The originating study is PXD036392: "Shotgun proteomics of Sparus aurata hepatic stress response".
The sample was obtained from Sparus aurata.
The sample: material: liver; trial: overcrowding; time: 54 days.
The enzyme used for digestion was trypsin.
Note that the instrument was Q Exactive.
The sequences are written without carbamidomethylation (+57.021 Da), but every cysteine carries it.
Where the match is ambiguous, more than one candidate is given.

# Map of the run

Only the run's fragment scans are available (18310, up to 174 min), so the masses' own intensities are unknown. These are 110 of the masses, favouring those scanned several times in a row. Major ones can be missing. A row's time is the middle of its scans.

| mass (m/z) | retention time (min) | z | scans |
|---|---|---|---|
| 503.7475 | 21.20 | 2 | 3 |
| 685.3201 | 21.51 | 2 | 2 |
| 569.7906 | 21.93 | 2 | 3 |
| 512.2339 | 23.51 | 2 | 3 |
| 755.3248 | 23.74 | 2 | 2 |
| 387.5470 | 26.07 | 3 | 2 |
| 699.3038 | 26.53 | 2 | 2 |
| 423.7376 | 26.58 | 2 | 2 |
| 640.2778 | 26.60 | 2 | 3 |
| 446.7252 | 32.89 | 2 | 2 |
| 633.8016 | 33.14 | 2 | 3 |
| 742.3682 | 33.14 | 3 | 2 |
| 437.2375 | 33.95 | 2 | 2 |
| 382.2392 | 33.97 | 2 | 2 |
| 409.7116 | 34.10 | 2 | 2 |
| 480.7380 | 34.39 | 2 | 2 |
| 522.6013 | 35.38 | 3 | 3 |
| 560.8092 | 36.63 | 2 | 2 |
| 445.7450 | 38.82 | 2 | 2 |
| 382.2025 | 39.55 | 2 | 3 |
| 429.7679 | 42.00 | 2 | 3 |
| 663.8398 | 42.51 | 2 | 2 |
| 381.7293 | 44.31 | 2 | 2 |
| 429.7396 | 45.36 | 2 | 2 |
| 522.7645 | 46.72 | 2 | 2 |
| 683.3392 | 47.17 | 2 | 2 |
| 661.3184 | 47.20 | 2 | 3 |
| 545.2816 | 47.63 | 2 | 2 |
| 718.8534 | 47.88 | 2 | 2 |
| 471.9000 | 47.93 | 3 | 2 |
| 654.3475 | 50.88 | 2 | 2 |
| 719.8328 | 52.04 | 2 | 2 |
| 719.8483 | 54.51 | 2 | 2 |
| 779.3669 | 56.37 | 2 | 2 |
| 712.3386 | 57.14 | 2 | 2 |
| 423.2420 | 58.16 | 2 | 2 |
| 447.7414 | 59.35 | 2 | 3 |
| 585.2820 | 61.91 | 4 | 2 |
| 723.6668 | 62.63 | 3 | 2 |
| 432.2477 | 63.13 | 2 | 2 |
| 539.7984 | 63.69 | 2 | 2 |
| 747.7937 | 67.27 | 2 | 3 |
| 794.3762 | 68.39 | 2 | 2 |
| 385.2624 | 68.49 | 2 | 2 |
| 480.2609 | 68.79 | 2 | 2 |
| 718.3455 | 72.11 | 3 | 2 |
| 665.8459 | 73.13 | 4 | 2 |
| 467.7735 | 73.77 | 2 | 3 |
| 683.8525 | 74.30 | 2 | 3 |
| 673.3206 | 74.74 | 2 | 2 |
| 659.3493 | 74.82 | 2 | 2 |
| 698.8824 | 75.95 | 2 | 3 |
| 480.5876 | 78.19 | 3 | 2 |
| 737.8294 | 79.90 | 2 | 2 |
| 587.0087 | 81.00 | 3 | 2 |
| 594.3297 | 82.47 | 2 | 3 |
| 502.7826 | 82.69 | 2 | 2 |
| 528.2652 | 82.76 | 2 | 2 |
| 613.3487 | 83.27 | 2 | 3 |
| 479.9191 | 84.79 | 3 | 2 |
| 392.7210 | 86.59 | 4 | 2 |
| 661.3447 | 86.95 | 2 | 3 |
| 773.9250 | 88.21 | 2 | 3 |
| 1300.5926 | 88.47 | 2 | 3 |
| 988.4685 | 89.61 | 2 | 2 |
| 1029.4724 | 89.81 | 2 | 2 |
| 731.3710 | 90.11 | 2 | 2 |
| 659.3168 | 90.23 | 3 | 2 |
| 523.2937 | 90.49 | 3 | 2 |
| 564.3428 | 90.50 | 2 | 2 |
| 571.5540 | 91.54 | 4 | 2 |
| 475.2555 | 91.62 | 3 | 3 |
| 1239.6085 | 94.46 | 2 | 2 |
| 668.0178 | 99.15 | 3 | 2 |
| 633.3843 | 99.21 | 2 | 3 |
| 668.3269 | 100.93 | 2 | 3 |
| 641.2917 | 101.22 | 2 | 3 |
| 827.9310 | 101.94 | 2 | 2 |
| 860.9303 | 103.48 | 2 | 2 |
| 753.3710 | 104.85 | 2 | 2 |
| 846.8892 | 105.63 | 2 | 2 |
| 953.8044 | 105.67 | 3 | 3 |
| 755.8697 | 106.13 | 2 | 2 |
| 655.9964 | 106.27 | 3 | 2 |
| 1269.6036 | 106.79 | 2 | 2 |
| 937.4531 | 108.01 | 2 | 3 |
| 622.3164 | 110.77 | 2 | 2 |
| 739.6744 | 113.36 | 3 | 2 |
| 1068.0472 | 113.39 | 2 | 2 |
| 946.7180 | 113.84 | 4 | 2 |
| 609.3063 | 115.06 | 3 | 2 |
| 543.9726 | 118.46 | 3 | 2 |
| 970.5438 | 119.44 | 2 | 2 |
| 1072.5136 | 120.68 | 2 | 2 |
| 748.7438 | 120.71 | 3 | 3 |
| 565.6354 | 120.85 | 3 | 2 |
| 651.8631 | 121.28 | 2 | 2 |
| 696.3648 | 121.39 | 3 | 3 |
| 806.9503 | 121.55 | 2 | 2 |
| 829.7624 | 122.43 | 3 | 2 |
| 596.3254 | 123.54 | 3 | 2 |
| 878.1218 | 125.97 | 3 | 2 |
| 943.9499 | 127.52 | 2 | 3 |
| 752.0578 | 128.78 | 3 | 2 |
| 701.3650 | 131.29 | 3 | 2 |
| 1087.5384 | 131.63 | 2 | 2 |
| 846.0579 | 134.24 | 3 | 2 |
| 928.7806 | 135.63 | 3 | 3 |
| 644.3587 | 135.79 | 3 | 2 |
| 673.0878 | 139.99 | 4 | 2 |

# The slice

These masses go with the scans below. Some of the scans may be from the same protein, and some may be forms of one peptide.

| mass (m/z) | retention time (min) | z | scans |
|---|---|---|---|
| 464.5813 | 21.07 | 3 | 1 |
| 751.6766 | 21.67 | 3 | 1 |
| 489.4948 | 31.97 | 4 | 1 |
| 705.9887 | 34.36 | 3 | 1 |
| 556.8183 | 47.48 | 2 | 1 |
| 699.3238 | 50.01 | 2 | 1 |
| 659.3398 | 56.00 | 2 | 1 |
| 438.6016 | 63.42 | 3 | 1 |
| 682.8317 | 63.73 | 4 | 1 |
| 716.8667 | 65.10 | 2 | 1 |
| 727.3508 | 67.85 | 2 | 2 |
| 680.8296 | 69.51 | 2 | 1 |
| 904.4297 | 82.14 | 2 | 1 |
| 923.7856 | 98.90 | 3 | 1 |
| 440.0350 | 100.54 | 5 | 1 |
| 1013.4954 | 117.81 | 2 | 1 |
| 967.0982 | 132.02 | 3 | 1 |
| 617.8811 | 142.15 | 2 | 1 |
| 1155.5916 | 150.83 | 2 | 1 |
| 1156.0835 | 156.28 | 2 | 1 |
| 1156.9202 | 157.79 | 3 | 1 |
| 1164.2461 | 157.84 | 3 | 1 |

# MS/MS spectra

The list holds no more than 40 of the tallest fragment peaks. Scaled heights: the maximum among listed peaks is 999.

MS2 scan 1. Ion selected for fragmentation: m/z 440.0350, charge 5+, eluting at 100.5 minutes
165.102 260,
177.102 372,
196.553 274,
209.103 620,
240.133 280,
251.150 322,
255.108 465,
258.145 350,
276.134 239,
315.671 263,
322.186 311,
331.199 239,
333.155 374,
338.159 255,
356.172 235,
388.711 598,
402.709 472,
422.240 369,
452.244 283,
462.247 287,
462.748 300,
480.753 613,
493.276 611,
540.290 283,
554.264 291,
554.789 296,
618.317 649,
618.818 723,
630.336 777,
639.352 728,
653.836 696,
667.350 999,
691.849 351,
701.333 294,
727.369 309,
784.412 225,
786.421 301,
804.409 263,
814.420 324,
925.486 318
Marked peaks: 258.145 (y2-NH3+); 315.671 (y5++); 322.186 (internal AIH); 333.155 (internal GFQ); 356.172 (internal HAF); 422.240 (y3+); 493.276 (y4+); 618.818 (b11-H2O++); 630.336 (y5+); 691.849 (b12++); 701.333 (b6+); 727.369 (b13++); 786.421 (a7+); 814.420 (b7+); 925.486 (y8-NH3+)
Top candidate: FDRPGQLHVGFQAIHAFQK
Match confidence: probable
Could also be: n/a
Source protein: E1 ubiquitin-activating enzyme (uba1, A0A671UQN0)

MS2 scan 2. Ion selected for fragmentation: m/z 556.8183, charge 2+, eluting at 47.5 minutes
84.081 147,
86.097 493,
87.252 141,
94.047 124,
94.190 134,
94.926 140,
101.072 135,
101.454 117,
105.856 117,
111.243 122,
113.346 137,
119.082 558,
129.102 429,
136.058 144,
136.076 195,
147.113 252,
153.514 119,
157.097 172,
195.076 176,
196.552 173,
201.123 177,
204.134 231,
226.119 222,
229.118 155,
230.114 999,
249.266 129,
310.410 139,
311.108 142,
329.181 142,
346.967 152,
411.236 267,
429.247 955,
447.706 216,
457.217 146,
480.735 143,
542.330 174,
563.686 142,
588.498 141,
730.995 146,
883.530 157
Marked peaks: 84.081 (K-NH3 immonium); 86.097 (L/I immonium); 101.072 (Q immonium); 129.102 (y1-H2O+); 147.113 (y1+); 204.134 (y2+); 230.114 (b2+); 329.181 (b3+); 411.236 (y4-H2O+); 429.247 (y4+); 542.330 (y5+); 883.530 (y8+)
Top candidate: TQVEILPQGK
Match confidence: confident
Could also be: n/a
Source protein: Macrophage-capping protein (CAPG, A0A671VU84)

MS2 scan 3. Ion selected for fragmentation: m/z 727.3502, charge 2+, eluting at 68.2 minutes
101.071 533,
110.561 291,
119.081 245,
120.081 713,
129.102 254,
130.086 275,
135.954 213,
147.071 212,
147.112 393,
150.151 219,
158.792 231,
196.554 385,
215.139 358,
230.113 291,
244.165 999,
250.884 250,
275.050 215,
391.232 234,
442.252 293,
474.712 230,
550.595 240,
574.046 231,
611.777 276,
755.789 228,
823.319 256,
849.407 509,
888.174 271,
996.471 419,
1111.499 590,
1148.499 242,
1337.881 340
Marked peaks: 101.071 (Q immonium); 120.081 (F immonium); 129.102 (y1-H2O+); 130.086 (y1-NH3+); 147.112 (y1+); 215.139 (b2+); 230.113 (internal TQ); 244.165 (y2+); 391.232 (y3+); 849.407 (y7+); 996.471 (y8+); 1111.499 (y9+)
Top candidate: LTQDFTNDQFPK
Match confidence: confident
Could also be: n/a
Source protein: Aspartate aminotransferase (GOT1, A0A671W439)

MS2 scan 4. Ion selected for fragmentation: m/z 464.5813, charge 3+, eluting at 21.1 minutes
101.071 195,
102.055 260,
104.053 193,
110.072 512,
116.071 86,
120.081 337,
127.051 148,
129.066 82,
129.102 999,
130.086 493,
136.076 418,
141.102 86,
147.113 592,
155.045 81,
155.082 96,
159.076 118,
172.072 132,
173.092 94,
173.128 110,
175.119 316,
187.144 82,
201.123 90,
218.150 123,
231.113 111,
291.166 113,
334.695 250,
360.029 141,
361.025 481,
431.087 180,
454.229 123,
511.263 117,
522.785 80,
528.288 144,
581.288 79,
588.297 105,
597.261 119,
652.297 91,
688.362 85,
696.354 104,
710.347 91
Marked peaks: 102.055 (E immonium); 129.102 (y1-H2O+); 130.086 (y1-NH3+); 136.076 (Y immonium); 147.113 (y1+); 291.166 (y3+); 454.229 (y4+); 511.263 (b4-NH3+); 528.288 (b4+); 696.354 (y6+)
Top candidate: KRENPAEIYSGK
Match confidence: probable
Could also be: n/a
Source protein: Integrin beta (ITGB1, A0A671Y067)

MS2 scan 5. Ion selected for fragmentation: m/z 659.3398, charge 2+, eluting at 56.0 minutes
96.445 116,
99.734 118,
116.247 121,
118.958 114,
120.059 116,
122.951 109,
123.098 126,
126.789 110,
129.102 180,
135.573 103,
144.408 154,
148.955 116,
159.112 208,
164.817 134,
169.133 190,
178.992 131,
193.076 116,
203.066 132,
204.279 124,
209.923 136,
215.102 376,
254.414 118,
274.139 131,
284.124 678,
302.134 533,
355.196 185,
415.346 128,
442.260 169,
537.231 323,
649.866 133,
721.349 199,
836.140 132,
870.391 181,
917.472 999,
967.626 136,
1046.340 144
Marked peaks: 129.102 (y1-H2O+); 203.066 (internal DS); 215.102 (b2+); 274.139 (a3+); 284.124 (b3-H2O+); 302.134 (b3+); 537.231 (y4+); 721.349 (y6+); 917.472 (y8+)
Top candidate: VDSVPVAICTEK
Match confidence: probable
Could also be: n/a
Source protein: Endoplasmic reticulum resident protein 27 (erp27, A0A671YHN1)

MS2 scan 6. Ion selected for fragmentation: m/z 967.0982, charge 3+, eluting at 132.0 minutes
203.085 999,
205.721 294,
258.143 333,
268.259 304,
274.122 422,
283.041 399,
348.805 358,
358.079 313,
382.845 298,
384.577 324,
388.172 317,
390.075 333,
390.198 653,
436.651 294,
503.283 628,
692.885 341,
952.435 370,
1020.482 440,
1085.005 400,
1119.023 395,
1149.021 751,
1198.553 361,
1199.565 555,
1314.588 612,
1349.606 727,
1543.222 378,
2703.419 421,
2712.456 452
Marked peaks: 203.085 (b2+); 258.143 (y2-H2O+); 274.122 (b3+); 390.198 (y3+); 503.283 (y4+); 1149.021 (y18++); 1198.553 (y19++)
Top candidate: MAADDVEEFMIDRPEQEFQDLNEK
Match confidence: probable
Could also be: n/a
Source protein: Programmed cell death 10b (PDCD10, A0A671V7E4)

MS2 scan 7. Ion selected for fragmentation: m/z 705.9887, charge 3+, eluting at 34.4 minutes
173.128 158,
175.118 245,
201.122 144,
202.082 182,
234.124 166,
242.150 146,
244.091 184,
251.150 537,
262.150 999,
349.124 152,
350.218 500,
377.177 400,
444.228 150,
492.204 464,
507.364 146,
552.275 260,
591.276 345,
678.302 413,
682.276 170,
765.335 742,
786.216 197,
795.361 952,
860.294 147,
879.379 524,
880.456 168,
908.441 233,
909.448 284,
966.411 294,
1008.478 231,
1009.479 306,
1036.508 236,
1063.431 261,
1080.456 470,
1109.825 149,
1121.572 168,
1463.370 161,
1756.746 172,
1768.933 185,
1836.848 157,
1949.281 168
Marked peaks: 175.118 (y1+); 202.082 (internal NS); 242.150 (internal LQ); 244.091 (internal DQ); 251.150 (b2+); 262.150 (y2+); 350.218 (b3+); 377.177 (y3+); 492.204 (y4+); 552.275 (b5+); 591.276 (y5+); 678.302 (y6+); 765.335 (y7+); 795.361 (b7+); 879.379 (y8+); 880.456 (a8+); 908.441 (b8+); 966.411 (y9+); 1036.508 (b9+); 1063.431 (y10-NH3+); 1080.456 (y10+)
Top candidate: IHVSDQDLQNSNSSVDDSR
Match confidence: confident
Could also be: n/a
Source protein: E1 ubiquitin-activating enzyme (uba1, A0A671UQN0)

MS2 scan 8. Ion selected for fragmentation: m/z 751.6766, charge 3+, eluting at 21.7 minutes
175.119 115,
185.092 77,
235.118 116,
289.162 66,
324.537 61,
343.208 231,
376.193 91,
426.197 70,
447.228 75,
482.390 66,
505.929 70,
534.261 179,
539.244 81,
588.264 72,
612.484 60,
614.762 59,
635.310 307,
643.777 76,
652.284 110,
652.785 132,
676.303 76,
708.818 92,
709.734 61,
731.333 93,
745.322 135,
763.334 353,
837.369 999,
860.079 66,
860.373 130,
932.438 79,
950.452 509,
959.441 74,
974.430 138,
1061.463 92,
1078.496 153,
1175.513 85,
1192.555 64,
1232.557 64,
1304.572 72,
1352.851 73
Marked peaks: 175.119 (y1+); 185.092 (internal SP); 235.118 (b2+); 289.162 (y2+); 376.193 (y3+); 447.228 (y4+); 534.261 (y5+); 539.244 (internal PPTQD); 635.310 (y6+); 643.777 (b12-NH3++); 652.284 (b12++); 652.785 (b12++ iso1); 676.303 (b6+); 745.322 (b7-H2O+); 763.334 (b7+); 837.369 (y8+); 932.438 (y9-H2O+); 950.452 (y9+); 974.430 (b9+); 1061.463 (b10+); 1175.513 (b11+); 1192.555 (y11+)
Top candidate: HPPTQDSPNSNQLSDTSASNR
Match confidence: confident
Could also be: n/a
Source protein: Receptor-interacting serine/threonine-protein kinase 3-like (LOC115586810, A0A671YB67)

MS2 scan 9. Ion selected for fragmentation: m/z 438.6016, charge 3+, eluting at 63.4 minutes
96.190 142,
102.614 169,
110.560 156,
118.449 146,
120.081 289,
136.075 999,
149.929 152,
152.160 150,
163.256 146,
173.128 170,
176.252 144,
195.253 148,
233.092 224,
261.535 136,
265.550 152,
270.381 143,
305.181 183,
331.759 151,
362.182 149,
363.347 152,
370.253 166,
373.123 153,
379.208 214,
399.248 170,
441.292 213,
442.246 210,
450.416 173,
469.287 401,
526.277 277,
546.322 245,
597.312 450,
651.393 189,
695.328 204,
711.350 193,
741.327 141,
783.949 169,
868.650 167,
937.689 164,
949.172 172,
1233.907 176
Marked peaks: 305.181 (y3+); 441.292 (a5+); 469.287 (b5+); 546.322 (y6+); 651.393 (b7-H2O+)
Top candidate: RAGIAVTVAGLTGK
Match confidence: possible
Could also be: n/a
Source protein: protein deglycase (PARK7, A0A671VZE2), if the peptide is right

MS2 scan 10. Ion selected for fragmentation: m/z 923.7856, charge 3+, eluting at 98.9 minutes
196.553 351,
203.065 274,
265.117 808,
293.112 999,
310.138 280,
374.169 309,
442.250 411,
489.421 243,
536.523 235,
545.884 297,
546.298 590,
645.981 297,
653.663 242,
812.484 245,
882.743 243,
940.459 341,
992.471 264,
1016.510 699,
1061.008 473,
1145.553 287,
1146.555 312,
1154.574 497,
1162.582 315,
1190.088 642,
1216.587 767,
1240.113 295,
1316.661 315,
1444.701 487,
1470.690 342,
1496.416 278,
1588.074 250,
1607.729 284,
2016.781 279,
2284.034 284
Marked peaks: 265.117 (a2+); 293.112 (b2+); 374.169 (b3-H2O+); 546.298 (y5+); 940.459 (y18++); 1016.510 (y10+); 1145.553 (y11+); 1146.555 (y11+ iso1); 1216.587 (y12+); 1444.701 (y14+)
Top candidate: EYVAGLQEGLQHEVAEGGENLSVGQR
Match confidence: probable
Could also be: n/a
Source protein: ATP-binding cassette, sub-family C (CFTR/MRP), member 2 (abcc2, A0A671YF49)

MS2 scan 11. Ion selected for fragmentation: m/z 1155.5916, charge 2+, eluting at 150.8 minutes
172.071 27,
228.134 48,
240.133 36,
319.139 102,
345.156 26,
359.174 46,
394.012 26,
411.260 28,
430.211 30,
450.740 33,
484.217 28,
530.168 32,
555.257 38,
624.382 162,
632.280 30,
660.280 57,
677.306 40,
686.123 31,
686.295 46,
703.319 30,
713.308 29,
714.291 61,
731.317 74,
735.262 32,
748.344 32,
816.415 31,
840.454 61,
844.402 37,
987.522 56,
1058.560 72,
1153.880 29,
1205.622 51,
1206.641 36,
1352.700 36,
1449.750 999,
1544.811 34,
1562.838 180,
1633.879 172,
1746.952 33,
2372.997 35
Marked peaks: 172.071 (b2+); 228.134 (internal NL); 240.133 (internal AAP); 319.139 (b3+); 359.174 (internal MNL); 430.211 (internal MNLA); 624.382 (y6+); 660.280 (b6-NH3+); 677.306 (b6+); 731.317 (b7-NH3+); 748.344 (b7+); 840.454 (y8+); 844.402 (b8-NH3+); 987.522 (y9+); 1058.560 (y10+); 1205.622 (y11+); 1352.700 (y12+); 1449.750 (y13+); 1544.811 (y14-H2O+); 1562.838 (y14+); 1633.879 (y15+); 1746.952 (y16+)
Top candidate: NGFMNLALPFFAFSEPIAAPR
Match confidence: confident
Could also be: n/a
Source protein: E1 ubiquitin-activating enzyme (uba1, A0A671UQN0)

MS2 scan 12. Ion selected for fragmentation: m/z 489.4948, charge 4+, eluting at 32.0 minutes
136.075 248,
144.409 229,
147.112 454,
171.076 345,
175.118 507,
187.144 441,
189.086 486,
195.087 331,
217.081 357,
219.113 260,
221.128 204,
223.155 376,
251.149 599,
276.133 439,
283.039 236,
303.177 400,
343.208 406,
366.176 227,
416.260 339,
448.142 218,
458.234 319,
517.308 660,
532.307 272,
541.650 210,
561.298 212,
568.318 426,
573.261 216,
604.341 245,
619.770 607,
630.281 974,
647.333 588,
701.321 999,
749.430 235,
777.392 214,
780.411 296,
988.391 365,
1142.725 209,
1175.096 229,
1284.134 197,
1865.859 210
Marked peaks: 175.118 (y1+); 223.155 (a2+); 251.149 (b2+); 303.177 (y2+); 366.176 (b3+); 416.260 (y3+); 517.308 (y4+); 604.341 (y5+); 619.770 (b11++)
Top candidate: HLDSSSNERPDISTIQR
Match confidence: confident
Could also be: n/a
Source protein: 5'-nucleotidase, cytosolic IIb (nt5c2b, A0A671U8F5)

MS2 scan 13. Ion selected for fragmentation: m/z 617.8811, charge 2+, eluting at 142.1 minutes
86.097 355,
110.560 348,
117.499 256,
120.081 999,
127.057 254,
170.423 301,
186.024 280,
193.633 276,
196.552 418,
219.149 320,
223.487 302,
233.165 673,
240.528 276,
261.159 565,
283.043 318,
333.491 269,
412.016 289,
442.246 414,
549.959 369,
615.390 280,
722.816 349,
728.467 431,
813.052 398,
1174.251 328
Marked peaks: 86.097 (L/I immonium); 120.081 (F immonium); 233.165 (a2+); 261.159 (b2+); 615.390 (y6+); 728.467 (y7+)
Top candidate: FLFVLINGALK
Match confidence: probable
Could also be: n/a
Source protein: Endoplasmic reticulum resident protein 27 (erp27, A0A671YHN1)

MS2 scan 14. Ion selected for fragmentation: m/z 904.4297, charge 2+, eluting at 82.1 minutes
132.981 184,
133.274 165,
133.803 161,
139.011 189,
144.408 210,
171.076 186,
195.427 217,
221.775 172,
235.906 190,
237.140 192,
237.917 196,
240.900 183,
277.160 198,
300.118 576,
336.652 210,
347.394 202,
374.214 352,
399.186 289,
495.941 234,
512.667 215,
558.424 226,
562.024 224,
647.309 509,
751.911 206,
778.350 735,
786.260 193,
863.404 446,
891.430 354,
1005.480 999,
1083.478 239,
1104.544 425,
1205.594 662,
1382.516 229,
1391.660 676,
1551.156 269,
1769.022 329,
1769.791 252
Marked peaks: 300.118 (b3-H2O+); 374.214 (y3+); 399.186 (b4-H2O+); 647.309 (y6+); 778.350 (y7+); 891.430 (y8+); 1005.480 (y9+); 1104.544 (y10+); 1205.594 (y11+); 1391.660 (y13+)
Top candidate: ESTVGETVNLMSADAQR
Match confidence: confident
Could also be: n/a
Source protein: ATP-binding cassette, sub-family C (CFTR/MRP), member 2 (abcc2, A0A671YF49)

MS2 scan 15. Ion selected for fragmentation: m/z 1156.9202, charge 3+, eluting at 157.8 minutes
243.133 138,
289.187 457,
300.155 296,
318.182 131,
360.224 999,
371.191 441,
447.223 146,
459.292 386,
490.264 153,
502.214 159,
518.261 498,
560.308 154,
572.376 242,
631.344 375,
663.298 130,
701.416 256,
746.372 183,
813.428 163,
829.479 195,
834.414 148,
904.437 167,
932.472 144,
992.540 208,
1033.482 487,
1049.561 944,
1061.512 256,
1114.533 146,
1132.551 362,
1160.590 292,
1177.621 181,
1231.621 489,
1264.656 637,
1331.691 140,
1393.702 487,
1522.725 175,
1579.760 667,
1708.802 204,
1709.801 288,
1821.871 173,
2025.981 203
Marked peaks: 243.133 (internal LE); 289.187 (y3+); 300.155 (b3+); 318.182 (internal IGF); 360.224 (y4+); 371.191 (b4+); 447.223 (internal VEAF); 459.292 (y5+); 490.264 (a5+); 518.261 (b5+); 572.376 (y6+); 631.344 (b6+); 701.416 (y7+); 746.372 (b7+); 829.479 (y8+); 904.437 (b9+); 992.540 (y9+); 1033.482 (b10+); 1049.561 (y10+); 1061.512 (y20-NH3++); 1114.533 (b11-H2O+); 1132.551 (b11+); 1160.590 (y11-NH3+); 1177.621 (y11+); 1231.621 (b12+); 1264.656 (y12+); 1393.702 (y13+); 1522.725 (y14+); 1579.760 (y15+); 1708.802 (y16+); 1709.801 (y16+ iso1); 1821.871 (y17+); 2025.981 (y19+)
Top candidate: AVEAFIDSAEVVVIGFLEGEESQGYQELVAAAK
Match confidence: confident
Could also be: n/a
Source protein: Endoplasmic reticulum resident protein 27 (erp27, A0A671YHN1)

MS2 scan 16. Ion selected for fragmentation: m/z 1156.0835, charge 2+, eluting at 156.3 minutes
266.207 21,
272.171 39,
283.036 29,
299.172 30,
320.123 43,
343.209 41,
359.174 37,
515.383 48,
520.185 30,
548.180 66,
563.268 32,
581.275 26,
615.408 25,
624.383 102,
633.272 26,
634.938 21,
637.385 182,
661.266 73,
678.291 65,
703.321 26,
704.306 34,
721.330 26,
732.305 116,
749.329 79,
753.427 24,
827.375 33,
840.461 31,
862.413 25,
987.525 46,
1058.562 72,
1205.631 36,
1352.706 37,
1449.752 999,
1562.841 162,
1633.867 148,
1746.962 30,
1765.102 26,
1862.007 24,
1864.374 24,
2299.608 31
Against scan 11, this peptide measures about 0.98 Da heavier. Recurring here: that scan's y9+, y10+, y11+, y12+, y13+, y14+, y15+ and y16+. Moved by the same mass: that scan's b3+ to 320.123, b6+ to 678.291, b7+ to 749.329.
Marked peaks: 272.171 (y2+); 299.172 (internal NLA); 320.123 (b3+); 343.209 (y3+); 359.174 (internal MNL); 548.180 (b5-NH3+); 624.383 (y6+); 661.266 (b6-NH3+); 678.291 (b6+); 721.330 (a7+); 732.305 (b7-NH3+); 749.329 (b7+); 753.427 (y7+); 840.461 (y8+); 862.413 (b8+); 987.525 (y9+); 1058.562 (y10+); 1205.631 (y11+); 1352.706 (y12+); 1449.752 (y13+); 1562.841 (y14+); 1633.867 (y15+); 1746.962 (y16+)
Top candidate: N[Deamidated]GFMNLALPFFAFSEPIAAPR
Match confidence: probable
Could also be: n/a
Source protein: E1 ubiquitin-activating enzyme (uba1, A0A671UQN0)

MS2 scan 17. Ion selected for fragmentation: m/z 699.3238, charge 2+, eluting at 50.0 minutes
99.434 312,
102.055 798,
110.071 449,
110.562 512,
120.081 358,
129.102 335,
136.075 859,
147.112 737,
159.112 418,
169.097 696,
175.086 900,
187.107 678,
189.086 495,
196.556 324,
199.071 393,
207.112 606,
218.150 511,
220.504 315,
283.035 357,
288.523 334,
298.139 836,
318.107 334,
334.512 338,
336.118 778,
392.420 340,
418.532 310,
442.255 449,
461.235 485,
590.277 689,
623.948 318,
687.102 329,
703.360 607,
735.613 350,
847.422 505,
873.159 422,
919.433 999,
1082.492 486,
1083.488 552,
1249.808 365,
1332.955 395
Marked peaks: 102.055 (E immonium); 129.102 (y1-H2O+); 136.075 (Y immonium); 147.112 (y1+); 159.112 (a2+); 169.097 (b2-H2O+); 187.107 (b2+); 218.150 (y2+); 298.139 (b3-H2O+); 461.235 (y4+); 590.277 (y5+); 703.360 (y6+); 919.433 (y8+); 1082.492 (y9+); 1083.488 (y9+ iso1)
Top candidate: VSEYSELENEAK
Match confidence: confident
Could also be: n/a
Source protein: ATP-binding cassette, sub-family C (CFTR/MRP), member 2 (abcc2, A0A671YF49)

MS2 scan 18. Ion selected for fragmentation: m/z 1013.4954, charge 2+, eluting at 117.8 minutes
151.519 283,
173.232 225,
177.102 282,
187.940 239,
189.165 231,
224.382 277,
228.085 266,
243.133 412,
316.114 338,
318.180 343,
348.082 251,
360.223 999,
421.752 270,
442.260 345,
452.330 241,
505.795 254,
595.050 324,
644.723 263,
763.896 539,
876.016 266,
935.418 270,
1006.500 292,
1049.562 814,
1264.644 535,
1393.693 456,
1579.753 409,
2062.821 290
Relative to scan 15, the neutral mass is about 1442.76 Da lighter. Recurring here: scan 15's y4+, y10+, y12+, y13+ and y15+.
Marked peaks: 177.102 (a2+); 243.133 (internal LE); 316.114 (internal EGE); 318.180 (b3+); 360.223 (y4+); 442.260 (y5-NH3+); 1049.562 (y10+); 1264.644 (y12+); 1393.693 (y13+); 1579.753 (y15+)
Top candidate: GFLEGEESQGYQELVAAAK
Match confidence: probable
Could also be: n/a
Source protein: Endoplasmic reticulum resident protein 27 (erp27, A0A671YHN1)

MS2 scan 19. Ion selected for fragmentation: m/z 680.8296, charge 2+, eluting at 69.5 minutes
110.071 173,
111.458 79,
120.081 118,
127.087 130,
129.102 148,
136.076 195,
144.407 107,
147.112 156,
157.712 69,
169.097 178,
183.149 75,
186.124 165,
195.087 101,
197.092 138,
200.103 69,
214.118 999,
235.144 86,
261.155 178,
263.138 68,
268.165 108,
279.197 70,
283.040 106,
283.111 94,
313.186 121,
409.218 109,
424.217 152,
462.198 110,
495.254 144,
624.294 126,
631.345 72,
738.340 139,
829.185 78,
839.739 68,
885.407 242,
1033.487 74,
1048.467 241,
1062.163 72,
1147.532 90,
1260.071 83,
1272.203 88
Marked peaks: 120.081 (F immonium); 129.102 (y1-H2O+); 136.076 (Y immonium); 147.112 (y1+); 186.124 (a2+); 197.092 (b2-NH3+); 214.118 (b2+); 235.144 (internal VY-CO); 261.155 (y3+); 263.138 (internal VY); 313.186 (b3+); 424.217 (y4+); 462.198 (internal FNEA); 495.254 (y5+); 624.294 (y6+); 738.340 (y7+); 885.407 (y8+); 1048.467 (y9+); 1147.532 (y10+)
Top candidate: VNVYFNEAYGGK
Match confidence: confident
Could also be: n/a
Source protein: Tubulin beta chain (LOC115582611, A0A671XQT2)

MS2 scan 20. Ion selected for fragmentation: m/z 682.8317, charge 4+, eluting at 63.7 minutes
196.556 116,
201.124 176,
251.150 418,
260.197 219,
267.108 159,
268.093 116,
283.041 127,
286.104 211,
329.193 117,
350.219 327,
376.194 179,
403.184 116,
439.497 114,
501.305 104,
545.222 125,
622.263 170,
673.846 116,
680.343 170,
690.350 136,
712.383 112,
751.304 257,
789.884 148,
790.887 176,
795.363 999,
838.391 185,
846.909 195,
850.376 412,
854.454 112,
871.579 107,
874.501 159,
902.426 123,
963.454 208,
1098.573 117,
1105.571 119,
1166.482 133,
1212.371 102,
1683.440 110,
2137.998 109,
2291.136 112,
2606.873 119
Compared with scan 7, the neutral mass is about 612.35 Da heavier. Recurring here: scan 7's b2+, b3+ and b7+. Moved by the same mass: scan 7's y2+ to 874.501 (y7+ here).
Marked peaks: 251.150 (b2+); 260.197 (y2+); 350.219 (b3+); 789.884 (y14++); 795.363 (b7+); 838.391 (y15-NH3++); 846.909 (y15++); 874.501 (y7+); 902.426 (y16-NH3++)
Top candidate: IHVSDQDLQNSNSSVDDSRLEELK
Match confidence: probable
Could also be: n/a
Source protein: E1 ubiquitin-activating enzyme (uba1, A0A671UQN0)

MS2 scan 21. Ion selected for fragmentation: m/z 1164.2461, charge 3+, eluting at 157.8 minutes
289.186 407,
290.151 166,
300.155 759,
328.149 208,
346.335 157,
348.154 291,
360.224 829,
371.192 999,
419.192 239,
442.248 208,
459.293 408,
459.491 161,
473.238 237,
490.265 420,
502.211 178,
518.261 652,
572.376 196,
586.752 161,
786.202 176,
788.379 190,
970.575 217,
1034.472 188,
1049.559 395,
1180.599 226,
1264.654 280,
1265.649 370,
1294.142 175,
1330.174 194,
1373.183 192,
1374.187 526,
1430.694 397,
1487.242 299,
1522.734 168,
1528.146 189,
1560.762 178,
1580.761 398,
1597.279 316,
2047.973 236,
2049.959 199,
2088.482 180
Marked peaks: 289.186 (y3+); 300.155 (b3+); 348.154 (internal EAF); 360.224 (y4+); 371.192 (b4+); 459.293 (y5+); 490.265 (a5+); 518.261 (b5+); 572.376 (y6+); 1049.559 (y10+); 1264.654 (y12+); 1265.649 (y12+ iso1); 1294.142 (y24++); 1373.183 (y26++); 1430.694 (y27++); 1487.242 (y28++); 1522.734 (y14+); 1560.762 (y29++); 2047.973 (y19+)
Top candidate: AVEAFIDSAEVVVIGFLEGEESQGYQELVAAAK + a sodium ion in place of a proton (+21.982 Da) (site open)
Match confidence: possible
Could also be: n/a
Source protein: Endoplasmic reticulum resident protein 27 (erp27, A0A671YHN1), if the peptide is right

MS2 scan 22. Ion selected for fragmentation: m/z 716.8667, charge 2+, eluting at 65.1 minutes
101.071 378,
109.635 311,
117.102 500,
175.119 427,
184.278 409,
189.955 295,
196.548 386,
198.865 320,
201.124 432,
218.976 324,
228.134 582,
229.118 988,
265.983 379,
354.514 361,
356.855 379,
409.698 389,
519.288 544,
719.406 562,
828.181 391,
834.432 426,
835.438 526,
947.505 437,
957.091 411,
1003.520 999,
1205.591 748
Marked peaks: 101.071 (Q immonium); 175.119 (y1+); 228.134 (b2+); 519.288 (y5+); 719.406 (y7+); 834.432 (y8+); 1205.591 (y11+)
Top candidate: VQEEIDTVIGSSR
Match confidence: confident
Could also be: n/a
Source protein: Cytochrome P450 2J6-like (LOC115591998, A0A671VYG7)

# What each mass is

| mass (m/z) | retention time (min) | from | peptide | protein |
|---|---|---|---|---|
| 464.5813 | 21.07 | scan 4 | KRENPAEIYSGK | ITGB1 |
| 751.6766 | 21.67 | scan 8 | HPPTQDSPNSNQLSDTSASNR | Receptor-interacting serine/threonine-protein kinase 3-like (A0A671YB67) |
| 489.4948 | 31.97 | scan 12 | HLDSSSNERPDISTIQR | nt5c2b |
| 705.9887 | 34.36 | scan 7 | IHVSDQDLQNSNSSVDDSR | uba1 |
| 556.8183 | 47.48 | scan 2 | TQVEILPQGK | CAPG |
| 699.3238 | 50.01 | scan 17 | VSEYSELENEAK | abcc2 |
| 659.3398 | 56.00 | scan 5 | VDSVPVAICTEK | erp27 |
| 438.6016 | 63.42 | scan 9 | RAGIAVTVAGLTGK (uncertain) | PARK7, if the peptide is right |
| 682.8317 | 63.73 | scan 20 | IHVSDQDLQNSNSSVDDSRLEELK | uba1 |
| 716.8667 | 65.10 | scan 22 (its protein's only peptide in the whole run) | VQEEIDTVIGSSR | Cytochrome P450 2J6-like (A0A671VYG7) (rests on one peptide) |
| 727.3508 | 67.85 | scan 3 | LTQDFTNDQFPK | GOT1 |
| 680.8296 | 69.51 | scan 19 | VNVYFNEAYGGK | Tubulin beta chain (A0A671XQT2) |
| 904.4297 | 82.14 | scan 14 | ESTVGETVNLMSADAQR | abcc2 |
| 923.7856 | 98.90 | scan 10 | EYVAGLQEGLQHEVAEGGENLSVGQR | abcc2 |
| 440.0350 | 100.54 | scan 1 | FDRPGQLHVGFQAIHAFQK | uba1 |
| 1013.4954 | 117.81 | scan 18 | GFLEGEESQGYQELVAAAK | erp27 |
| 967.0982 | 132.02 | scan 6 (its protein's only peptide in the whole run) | MAADDVEEFMIDRPEQEFQDLNEK | PDCD10 (rests on one peptide) |
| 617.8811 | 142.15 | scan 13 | FLFVLINGALK | erp27 |
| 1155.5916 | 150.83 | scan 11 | NGFMNLALPFFAFSEPIAAPR | uba1 |
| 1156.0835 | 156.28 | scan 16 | N[Deamidated]GFMNLALPFFAFSEPIAAPR | uba1 |
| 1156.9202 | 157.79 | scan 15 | AVEAFIDSAEVVVIGFLEGEESQGYQELVAAAK | erp27 |
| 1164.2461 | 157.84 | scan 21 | AVEAFIDSAEVVVIGFLEGEESQGYQELVAAAK and a sodium ion in place of a proton (+21.982 Da), position not fixed by the fragments (only a guess) | erp27, if the peptide is right |

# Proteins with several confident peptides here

- Scans 1, 7, 11, 16 and 20: 4 peptides of E1 ubiquitin-activating enzyme (uba1, A0A671UQN0). These scans cover residues 356-374, 840-863 and 956-976 of its 1090 residues.
- Scans 5, 13, 15 and 18: 4 peptides of Endoplasmic reticulum resident protein 27 (erp27, A0A671YHN1). These scans cover residues 31-63, 65-76 and 176-186 of its 254 residues. Scan 21 may belong here too.
- Scans 10, 14 and 17: 3 peptides of ATP-binding cassette, sub-family C (CFTR/MRP), member 2 (abcc2, A0A671YF49). These scans cover residues 450-466, 1302-1313 and 1447-1472 of its 1575 residues.